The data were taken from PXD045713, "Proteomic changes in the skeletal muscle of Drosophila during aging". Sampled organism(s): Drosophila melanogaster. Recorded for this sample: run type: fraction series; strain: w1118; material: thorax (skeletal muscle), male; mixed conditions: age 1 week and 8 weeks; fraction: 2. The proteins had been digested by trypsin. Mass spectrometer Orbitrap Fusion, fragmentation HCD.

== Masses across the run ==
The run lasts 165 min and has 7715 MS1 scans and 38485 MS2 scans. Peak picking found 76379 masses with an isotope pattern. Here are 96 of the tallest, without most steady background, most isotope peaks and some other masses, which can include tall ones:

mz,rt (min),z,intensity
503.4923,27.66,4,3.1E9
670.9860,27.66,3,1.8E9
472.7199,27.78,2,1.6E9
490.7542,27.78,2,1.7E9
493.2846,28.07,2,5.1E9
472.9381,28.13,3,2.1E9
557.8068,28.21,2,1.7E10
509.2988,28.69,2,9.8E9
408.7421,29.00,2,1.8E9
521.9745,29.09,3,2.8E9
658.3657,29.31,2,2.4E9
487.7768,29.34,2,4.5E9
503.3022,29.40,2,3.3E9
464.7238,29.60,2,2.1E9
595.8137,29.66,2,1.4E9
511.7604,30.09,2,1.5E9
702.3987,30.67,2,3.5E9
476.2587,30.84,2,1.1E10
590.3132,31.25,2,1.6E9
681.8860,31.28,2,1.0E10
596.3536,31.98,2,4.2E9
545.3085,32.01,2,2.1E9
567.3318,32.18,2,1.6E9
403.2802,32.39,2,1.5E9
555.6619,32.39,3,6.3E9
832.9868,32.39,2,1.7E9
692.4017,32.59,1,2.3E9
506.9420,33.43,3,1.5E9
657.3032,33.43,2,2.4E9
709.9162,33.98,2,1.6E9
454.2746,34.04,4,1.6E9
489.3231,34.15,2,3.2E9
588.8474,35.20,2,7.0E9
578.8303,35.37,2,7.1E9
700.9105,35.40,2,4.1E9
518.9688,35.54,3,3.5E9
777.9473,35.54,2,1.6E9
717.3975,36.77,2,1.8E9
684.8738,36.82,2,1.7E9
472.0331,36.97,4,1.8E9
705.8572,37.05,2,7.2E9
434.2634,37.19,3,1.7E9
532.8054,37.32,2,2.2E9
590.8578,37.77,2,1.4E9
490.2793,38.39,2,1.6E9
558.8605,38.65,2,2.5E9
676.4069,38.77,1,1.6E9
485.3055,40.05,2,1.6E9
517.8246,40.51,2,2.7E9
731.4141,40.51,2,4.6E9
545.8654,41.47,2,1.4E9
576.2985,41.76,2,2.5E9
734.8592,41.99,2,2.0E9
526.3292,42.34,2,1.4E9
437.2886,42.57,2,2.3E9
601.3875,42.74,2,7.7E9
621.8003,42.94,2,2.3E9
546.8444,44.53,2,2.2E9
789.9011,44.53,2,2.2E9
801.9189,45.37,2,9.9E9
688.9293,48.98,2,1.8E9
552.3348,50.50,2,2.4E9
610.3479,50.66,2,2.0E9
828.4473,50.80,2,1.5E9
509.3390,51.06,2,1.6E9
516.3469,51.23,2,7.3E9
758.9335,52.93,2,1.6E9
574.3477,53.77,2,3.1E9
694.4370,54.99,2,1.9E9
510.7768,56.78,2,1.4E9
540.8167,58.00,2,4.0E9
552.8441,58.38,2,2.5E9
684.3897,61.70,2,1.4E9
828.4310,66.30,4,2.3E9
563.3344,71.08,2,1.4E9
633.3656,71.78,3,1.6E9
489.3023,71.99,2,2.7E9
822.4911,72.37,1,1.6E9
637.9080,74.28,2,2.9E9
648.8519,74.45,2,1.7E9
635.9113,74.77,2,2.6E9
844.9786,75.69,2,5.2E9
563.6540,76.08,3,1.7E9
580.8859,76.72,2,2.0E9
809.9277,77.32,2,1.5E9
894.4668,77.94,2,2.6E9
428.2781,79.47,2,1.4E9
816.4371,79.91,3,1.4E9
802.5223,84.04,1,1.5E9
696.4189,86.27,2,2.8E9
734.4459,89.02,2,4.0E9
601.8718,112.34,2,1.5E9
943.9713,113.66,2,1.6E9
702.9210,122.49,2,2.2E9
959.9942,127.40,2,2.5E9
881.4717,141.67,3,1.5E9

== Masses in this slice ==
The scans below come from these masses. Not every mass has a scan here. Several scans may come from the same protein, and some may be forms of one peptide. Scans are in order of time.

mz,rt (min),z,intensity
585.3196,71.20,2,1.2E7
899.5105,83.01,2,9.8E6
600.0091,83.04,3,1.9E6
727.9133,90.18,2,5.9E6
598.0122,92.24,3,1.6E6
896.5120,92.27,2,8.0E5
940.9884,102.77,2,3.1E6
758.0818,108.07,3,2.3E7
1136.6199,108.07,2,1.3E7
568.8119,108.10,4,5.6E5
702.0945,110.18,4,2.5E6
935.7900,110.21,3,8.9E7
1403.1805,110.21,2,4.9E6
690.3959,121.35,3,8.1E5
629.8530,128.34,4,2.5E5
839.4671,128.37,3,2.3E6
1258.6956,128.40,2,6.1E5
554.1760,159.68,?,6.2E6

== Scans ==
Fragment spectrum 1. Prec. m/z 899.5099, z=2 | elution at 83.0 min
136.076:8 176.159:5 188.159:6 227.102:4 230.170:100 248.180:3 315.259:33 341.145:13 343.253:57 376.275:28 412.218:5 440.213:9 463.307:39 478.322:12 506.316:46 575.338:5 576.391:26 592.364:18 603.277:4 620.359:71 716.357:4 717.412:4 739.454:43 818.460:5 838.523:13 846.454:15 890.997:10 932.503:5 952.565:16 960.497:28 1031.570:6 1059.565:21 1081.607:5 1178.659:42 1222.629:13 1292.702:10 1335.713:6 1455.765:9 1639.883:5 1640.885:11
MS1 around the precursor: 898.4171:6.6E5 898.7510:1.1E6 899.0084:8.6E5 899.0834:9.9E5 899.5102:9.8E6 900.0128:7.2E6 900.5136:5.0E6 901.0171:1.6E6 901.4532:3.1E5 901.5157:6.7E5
Candidate: (+229.16)-LYNPENVYLSK(+229.16) (99%)
Protein: Tubulin gamma-1 chain (gammaTub23C, P23257)
Peaks accounted for:
136.076  imm Y
227.102  internal-PE
230.170  intact tag
315.259  a1
341.145  internal-NPE
343.253  b1
376.275  y1
440.213  internal-PENV
463.307  y2
478.322  a2
506.316  b2
576.391  y3
592.364  a3
603.277  internal-PENVY
620.359  b3
716.357  internal-PENVYL
717.412  b4
739.454  y4
818.460  a5
838.523  y5
846.454  b5
890.997  prec-NH3^2
932.503  a6
952.565  y6
960.497  b6
1031.570  a7
1059.565  b7
1081.607  y7
1178.659  y8
1222.629  b8
1292.702  y9
1335.713  b9
1455.765  y10

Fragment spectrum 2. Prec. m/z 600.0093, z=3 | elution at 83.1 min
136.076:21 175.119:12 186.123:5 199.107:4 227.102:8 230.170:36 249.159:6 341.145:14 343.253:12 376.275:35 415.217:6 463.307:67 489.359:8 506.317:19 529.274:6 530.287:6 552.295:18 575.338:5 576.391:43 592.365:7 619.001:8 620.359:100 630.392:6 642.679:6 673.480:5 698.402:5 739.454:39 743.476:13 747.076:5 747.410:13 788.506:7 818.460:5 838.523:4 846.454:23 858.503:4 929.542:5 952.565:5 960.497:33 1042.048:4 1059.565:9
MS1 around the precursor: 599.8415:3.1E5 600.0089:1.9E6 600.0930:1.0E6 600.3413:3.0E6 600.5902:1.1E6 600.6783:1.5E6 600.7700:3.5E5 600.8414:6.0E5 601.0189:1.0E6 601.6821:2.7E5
Same neutral mass as scan 1, in a different charge state and at about the same time. Recurring here: scan 1's b6, b7, y1, y2, y3, y4, y5 and y6.
Candidate: (+229.16)-LYNPENVYLSK(+229.16) (99%)
Protein: Tubulin gamma-1 chain (gammaTub23C, P23257)
Peaks accounted for:
136.076  imm Y
199.107  internal-PE-CO
227.102  internal-PE
230.170  intact tag
341.145  internal-NPE
343.253  b1
376.275  y1
463.307  y2
506.317  b2
576.391  y3
592.365  a3
620.359  b3
739.454  y4
818.460  a5
838.523  y5
846.454  b5
952.565  y6
960.497  b6
1059.565  b7

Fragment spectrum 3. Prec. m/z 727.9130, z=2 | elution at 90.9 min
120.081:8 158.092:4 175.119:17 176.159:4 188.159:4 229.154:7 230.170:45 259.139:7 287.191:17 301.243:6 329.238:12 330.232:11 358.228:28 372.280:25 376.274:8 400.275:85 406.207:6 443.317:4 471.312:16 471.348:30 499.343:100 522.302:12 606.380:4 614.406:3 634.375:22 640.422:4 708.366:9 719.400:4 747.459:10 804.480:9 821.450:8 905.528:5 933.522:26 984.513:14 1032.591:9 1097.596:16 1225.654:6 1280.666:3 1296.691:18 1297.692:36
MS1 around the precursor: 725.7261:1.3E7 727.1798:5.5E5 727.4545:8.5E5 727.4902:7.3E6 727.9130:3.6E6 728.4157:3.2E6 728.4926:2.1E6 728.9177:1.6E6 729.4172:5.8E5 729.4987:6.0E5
Candidate: (+229.16)-QLYIGEVFTR (99%)
Protein: Protein Vago (Vago, Q9VZ35)
Peaks accounted for:
120.081  imm F
158.092  y1-NH3
175.119  y1
230.170  intact tag
259.139  y2-NH3
330.232  a1
358.228  b1
406.207  y3-NH3
443.317  a2
471.312  b2
522.302  y4
606.380  a3
634.375  b3
708.366  y6
719.400  prec-NH3^2
747.459  b4
804.480  b5
821.450  y7
905.528  a6
933.522  b6
984.513  y8
1032.591  b7
1097.596  y9

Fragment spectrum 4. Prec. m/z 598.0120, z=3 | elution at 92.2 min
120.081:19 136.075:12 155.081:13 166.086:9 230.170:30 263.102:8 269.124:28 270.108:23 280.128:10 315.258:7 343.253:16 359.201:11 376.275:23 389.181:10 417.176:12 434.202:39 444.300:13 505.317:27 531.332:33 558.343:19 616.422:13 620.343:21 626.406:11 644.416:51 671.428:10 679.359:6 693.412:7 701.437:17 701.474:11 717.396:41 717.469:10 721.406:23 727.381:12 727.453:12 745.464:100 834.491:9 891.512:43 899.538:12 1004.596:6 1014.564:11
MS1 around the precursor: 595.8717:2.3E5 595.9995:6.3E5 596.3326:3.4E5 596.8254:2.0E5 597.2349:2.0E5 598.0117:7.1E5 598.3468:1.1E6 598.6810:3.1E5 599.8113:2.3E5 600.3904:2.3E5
Candidate: (+229.16)-LNTYLGLAPDEK(+229.16) (98%)
Protein: Cytochrome P450 4e3 (Cyp4e3, Q9VL92)
Peaks accounted for:
136.075  imm Y
230.170  intact tag
315.258  a1
343.253  b1
359.201  y4^2
376.275  y1
505.317  y2
558.343  b3
620.343  y3
693.412  a4
717.396  y4
721.406  b4
834.491  b5
891.512  b6
1004.596  b7

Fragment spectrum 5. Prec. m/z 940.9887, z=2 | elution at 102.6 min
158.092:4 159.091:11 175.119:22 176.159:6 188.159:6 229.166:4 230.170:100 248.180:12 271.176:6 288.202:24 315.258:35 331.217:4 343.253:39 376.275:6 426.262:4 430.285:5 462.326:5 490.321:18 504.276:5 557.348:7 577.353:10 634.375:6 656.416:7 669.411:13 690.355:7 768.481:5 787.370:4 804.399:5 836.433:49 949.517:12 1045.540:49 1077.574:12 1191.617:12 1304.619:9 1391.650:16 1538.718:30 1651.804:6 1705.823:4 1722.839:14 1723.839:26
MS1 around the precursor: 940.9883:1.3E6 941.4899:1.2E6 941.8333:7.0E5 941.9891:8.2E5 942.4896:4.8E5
Candidate: (+229.16)-IFSGSDLQNWSELR (99%)
Protein: Cubilin homolog (Cubn, Q9W332)
Peaks accounted for:
158.092  y1-NH3
159.091  imm W
175.119  y1
230.170  intact tag
271.176  y2-NH3
288.202  y2
315.258  a1
343.253  b1
462.326  a2
490.321  b2
504.276  y4
577.353  b3
634.375  b4
690.355  y5
787.370  y6-NH3
804.399  y6
836.433  b6
949.517  b7
1045.540  y8
1077.574  b8
1191.617  b9
1304.619  y11
1391.650  y12
1538.718  y13

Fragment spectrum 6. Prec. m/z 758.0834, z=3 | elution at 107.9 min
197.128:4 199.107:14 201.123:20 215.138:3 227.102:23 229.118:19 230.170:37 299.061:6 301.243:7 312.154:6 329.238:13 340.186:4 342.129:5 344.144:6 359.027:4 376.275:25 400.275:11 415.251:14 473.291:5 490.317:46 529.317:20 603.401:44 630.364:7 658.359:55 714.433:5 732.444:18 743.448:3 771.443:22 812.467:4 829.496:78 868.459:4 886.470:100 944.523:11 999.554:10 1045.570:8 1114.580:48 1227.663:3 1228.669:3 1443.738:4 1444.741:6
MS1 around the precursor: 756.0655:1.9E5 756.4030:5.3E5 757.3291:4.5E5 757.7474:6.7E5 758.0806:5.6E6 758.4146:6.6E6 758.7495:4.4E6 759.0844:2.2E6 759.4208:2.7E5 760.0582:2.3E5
Candidate: (+229.16)-VAEELDIDLTDPELNK(+229.16) (99%)
Protein: Igloo, isoform A (igl, Q7JPS2)
Peaks accounted for:
197.128  internal-LT-H2O
199.107  internal-PE-CO
201.123  internal-LD-CO
215.138  internal-LT
227.102  internal-PE
229.118  internal-LD
230.170  intact tag
301.243  a1
329.238  b1
340.186  internal-PEL
342.129  internal-DPE
344.144  internal-DID
376.275  y1
400.275  b2
415.251  y5^2
473.291  y2-NH3
490.317  y2
529.317  b3
603.401  y3
630.364  a4
658.359  b4
714.433  y4-H2O
732.444  y4
743.448  a5
771.443  b5
812.467  y5-NH3
829.496  y5
868.459  b6-H2O
886.470  b6
944.523  y6
999.554  b7
1045.570  y7
1114.580  b8
1227.663  b9
1228.669  b9 13C
1443.738  b11
1444.741  b11 13C

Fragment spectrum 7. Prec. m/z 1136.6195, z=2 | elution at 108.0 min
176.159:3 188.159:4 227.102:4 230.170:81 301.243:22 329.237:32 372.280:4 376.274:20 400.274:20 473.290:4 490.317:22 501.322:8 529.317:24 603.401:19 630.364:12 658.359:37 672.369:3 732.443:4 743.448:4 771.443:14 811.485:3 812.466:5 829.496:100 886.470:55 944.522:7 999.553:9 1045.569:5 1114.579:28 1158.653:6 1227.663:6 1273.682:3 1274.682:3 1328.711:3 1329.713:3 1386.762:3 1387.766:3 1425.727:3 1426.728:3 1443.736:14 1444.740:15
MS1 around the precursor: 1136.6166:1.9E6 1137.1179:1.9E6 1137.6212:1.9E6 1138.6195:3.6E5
The same neutral mass as scan 6, at another charge and at about the same time. Recurring here: scan 6's b11, y1, y2, y3, y4, y5, y6 and y7.
Candidate: (+229.16)-VAEELDIDLTDPELNK(+229.16) (99%)
Protein: Igloo, isoform A (igl, Q7JPS2)
Peaks accounted for:
227.102  internal-PE
230.170  intact tag
301.243  a1
329.237  b1
372.280  a2
376.274  y1
400.274  b2
473.290  y2-NH3
490.317  y2
501.322  a3
529.317  b3
603.401  y3
630.364  a4
658.359  b4
732.443  y4
743.448  a5
771.443  b5
811.485  y5-H2O
812.466  y5-NH3
829.496  y5
886.470  b6
944.522  y6
999.553  b7
1045.569  y7
1114.579  b8
1158.653  y8
1227.663  b9
1273.682  y9
1274.682  y9 13C
1328.711  b10
1329.713  b10 13C
1386.762  y10
1387.766  y10 13C
1425.727  b11-H2O
1426.728  b11-H2O 13C
1443.736  b11
1444.740  b11 13C

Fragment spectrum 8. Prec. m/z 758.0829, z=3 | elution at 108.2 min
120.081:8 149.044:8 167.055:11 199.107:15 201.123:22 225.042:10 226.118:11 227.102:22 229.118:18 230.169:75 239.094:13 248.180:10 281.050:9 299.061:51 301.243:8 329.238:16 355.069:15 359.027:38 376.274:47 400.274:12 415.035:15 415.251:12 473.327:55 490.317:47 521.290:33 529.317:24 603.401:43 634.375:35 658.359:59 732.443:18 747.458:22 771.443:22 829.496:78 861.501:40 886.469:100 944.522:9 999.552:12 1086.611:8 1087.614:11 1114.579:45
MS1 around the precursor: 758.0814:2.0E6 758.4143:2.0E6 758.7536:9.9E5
The same precursor as scan 6 and at about the same time. Shared peaks include scan 6's b8, y1, y2, y3, y4, y5, y5^2 and y6.
Candidate: (+229.16)-VAEELDIDLTDPELNK(+229.16) (99%)
Protein: Igloo, isoform A (igl, Q7JPS2)
Peaks accounted for:
199.107  internal-PE-CO
201.123  internal-LD-CO
227.102  internal-PE
229.118  internal-LD
230.169  intact tag
301.243  a1
329.238  b1
376.274  y1
400.274  b2
415.251  y5^2
490.317  y2
529.317  b3
603.401  y3
658.359  b4
732.443  y4
771.443  b5
829.496  y5
886.469  b6
944.522  y6
999.552  b7
1114.579  b8

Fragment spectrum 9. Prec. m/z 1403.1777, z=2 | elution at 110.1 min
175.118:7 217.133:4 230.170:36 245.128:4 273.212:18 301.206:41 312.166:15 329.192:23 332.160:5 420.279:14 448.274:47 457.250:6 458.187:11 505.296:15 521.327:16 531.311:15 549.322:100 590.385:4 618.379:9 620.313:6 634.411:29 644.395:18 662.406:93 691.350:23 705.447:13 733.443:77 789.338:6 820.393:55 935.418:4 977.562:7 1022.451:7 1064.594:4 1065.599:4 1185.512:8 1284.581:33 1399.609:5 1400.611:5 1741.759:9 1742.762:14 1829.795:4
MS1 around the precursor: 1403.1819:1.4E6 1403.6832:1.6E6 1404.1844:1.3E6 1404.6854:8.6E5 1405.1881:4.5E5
Candidate: (+229.16)-AFTLAPFSPSSADVYSDEAYQPGR (99%)
Protein: OCIA domain-containing protein 1 (asrij, Q9W1X9)
Peaks accounted for:
175.118  y1
217.133  internal-PF-CO
230.170  intact tag
245.128  internal-PF
273.212  a1
301.206  b1
312.166  y3-NH3
329.192  y3
332.160  internal-PFS
420.279  a2
448.274  b2
457.250  y4
458.187  internal-PSSAD
521.327  a3
531.311  b3-H2O
549.322  b3
620.313  y5
634.411  a4
644.395  b4-H2O
662.406  b4
691.350  y6
705.447  a5
733.443  b5
820.393  y7
935.418  y8
977.562  b7
1022.451  y9
1064.594  b8
1065.599  b8 13C
1185.512  y10
1284.581  y11
1399.609  y12
1400.611  y12 13C
1741.759  y16
1742.762  y16 13C

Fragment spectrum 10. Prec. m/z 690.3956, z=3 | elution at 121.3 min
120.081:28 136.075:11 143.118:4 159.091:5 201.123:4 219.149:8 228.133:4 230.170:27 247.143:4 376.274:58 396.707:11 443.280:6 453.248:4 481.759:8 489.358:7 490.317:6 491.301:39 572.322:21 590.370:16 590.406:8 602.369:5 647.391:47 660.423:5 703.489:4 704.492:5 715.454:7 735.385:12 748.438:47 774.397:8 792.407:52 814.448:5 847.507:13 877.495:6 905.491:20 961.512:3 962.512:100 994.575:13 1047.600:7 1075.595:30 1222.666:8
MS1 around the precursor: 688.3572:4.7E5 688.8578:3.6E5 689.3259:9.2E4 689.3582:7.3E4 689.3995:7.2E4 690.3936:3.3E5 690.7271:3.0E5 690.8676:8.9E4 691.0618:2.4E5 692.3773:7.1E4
Candidate: (+229.16)-GGVEYGLGIFVTGVDK(+229.16) (99%)
Protein: Dyschronic, isoform G (dysc, M9PF56)
Peaks accounted for:
120.081  imm F
136.075  imm Y
201.123  internal-VT
219.149  internal-FV-CO
228.133  internal-GLG
230.170  intact tag
247.143  internal-FV
376.274  y1
443.280  b3
491.301  y2
572.322  b4
590.370  y3
647.391  y4
735.385  b5
748.438  y5
774.397  b6-H2O
792.407  b6
847.507  y6
877.495  a7
905.491  b7
962.512  b8
994.575  y7
1047.600  a9
1075.595  b9
1222.666  b10

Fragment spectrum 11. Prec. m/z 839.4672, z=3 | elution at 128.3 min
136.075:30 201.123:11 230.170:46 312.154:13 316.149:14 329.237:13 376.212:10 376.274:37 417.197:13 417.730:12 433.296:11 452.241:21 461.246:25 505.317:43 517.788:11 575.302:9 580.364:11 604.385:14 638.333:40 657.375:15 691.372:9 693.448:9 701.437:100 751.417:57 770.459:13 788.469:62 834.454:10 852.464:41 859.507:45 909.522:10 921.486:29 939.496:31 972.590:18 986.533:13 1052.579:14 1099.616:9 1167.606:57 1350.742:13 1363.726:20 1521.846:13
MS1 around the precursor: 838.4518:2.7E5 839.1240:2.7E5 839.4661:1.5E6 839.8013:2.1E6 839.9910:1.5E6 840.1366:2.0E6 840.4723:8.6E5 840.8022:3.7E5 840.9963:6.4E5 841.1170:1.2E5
Candidate: (+229.16)-TGSYLTSLDLTYLASPVEK(+229.16) (99%)
Protein: Cubilin homolog (Cubn, Q9W332)
Peaks accounted for:
136.075  imm Y
201.123  internal-SL
230.170  intact tag
316.149  internal-SLD
376.274  y1
417.197  internal-TSLD
505.317  y2
604.385  y3
638.333  b4
701.437  y4
751.417  b5
770.459  y5-H2O
788.469  y5
834.454  b6-H2O
852.464  b6
859.507  y6
921.486  b7-H2O
939.496  b7
972.590  y7
1052.579  b8
1167.606  b9
1363.726  b11-H2O

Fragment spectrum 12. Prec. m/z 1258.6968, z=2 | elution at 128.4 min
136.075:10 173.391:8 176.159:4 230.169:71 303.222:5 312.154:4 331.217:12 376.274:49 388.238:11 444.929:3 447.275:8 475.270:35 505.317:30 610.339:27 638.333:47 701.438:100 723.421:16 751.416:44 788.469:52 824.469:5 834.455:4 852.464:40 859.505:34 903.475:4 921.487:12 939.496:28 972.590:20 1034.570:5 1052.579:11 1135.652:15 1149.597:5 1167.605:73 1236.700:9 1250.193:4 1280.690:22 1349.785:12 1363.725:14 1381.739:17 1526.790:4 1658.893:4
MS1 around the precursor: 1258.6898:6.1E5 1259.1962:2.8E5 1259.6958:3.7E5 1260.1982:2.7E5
Same neutral mass as scan 11, in a different charge state and at about the same time. Recurring here: scan 11's b8, b9, y1, y2, y4, y5, y6 and y7.
Candidate: (+229.16)-TGSYLTSLDLTYLASPVEK(+229.16) (99%)
Protein: Cubilin homolog (Cubn, Q9W332)
Peaks accounted for:
136.075  imm Y
230.169  intact tag
303.222  a1
331.217  b1
376.274  y1
388.238  b2
447.275  a3
475.270  b3
505.317  y2
610.339  y9-NH3^2
638.333  b4
701.438  y4
723.421  a5
751.416  b5
788.469  y5
824.469  a6
834.455  b6-H2O
852.464  b6
859.505  y6
921.487  b7-H2O
939.496  b7
972.590  y7
1034.570  b8-H2O
1052.579  b8
1135.652  y8
1149.597  b9-H2O
1167.605  b9
1236.700  y9
1280.690  b10
1349.785  y10
1363.725  b11-H2O
1381.739  b11
1526.790  b12-H2O

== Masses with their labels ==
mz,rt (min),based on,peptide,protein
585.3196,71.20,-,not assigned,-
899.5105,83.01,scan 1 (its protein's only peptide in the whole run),(+229.16)-LYNPENVYLSK(+229.16),gammaTub23C (rests on one peptide)
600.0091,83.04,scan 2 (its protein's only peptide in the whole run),(+229.16)-LYNPENVYLSK(+229.16),gammaTub23C (rests on one peptide)
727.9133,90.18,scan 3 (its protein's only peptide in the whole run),(+229.16)-QLYIGEVFTR,Vago (rests on one peptide)
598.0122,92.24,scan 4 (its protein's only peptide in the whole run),(+229.16)-LNTYLGLAPDEK(+229.16),Cyp4e3 (rests on one peptide)
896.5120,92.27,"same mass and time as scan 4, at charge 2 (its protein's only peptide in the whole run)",(+229.16)-LNTYLGLAPDEK(+229.16),Cyp4e3 (rests on one peptide)
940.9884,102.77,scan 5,(+229.16)-IFSGSDLQNWSELR,Cubn
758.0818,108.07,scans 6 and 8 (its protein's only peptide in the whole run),(+229.16)-VAEELDIDLTDPELNK(+229.16),igl (rests on one peptide)
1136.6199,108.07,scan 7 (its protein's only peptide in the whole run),(+229.16)-VAEELDIDLTDPELNK(+229.16),igl (rests on one peptide)
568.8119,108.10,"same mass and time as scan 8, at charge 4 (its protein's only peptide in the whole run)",(+229.16)-VAEELDIDLTDPELNK(+229.16),igl (rests on one peptide)
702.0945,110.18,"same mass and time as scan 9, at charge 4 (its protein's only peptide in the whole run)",(+229.16)-AFTLAPFSPSSADVYSDEAYQPGR,asrij (rests on one peptide)
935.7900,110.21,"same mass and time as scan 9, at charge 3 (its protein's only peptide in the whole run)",(+229.16)-AFTLAPFSPSSADVYSDEAYQPGR,asrij (rests on one peptide)
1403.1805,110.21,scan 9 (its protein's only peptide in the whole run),(+229.16)-AFTLAPFSPSSADVYSDEAYQPGR,asrij (rests on one peptide)
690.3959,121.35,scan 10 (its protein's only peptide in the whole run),(+229.16)-GGVEYGLGIFVTGVDK(+229.16),dysc (rests on one peptide)
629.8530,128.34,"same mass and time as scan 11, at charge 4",(+229.16)-TGSYLTSLDLTYLASPVEK(+229.16),Cubn
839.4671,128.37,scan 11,(+229.16)-TGSYLTSLDLTYLASPVEK(+229.16),Cubn
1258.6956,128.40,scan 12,(+229.16)-TGSYLTSLDLTYLASPVEK(+229.16),Cubn
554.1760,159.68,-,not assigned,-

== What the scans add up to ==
- Scans 5, 11 and 12: 2 peptides of Cubilin homolog (Cubn, Q9W332). These scans cover residues 2084-2097 and 3601-3619 of its 3750 residues.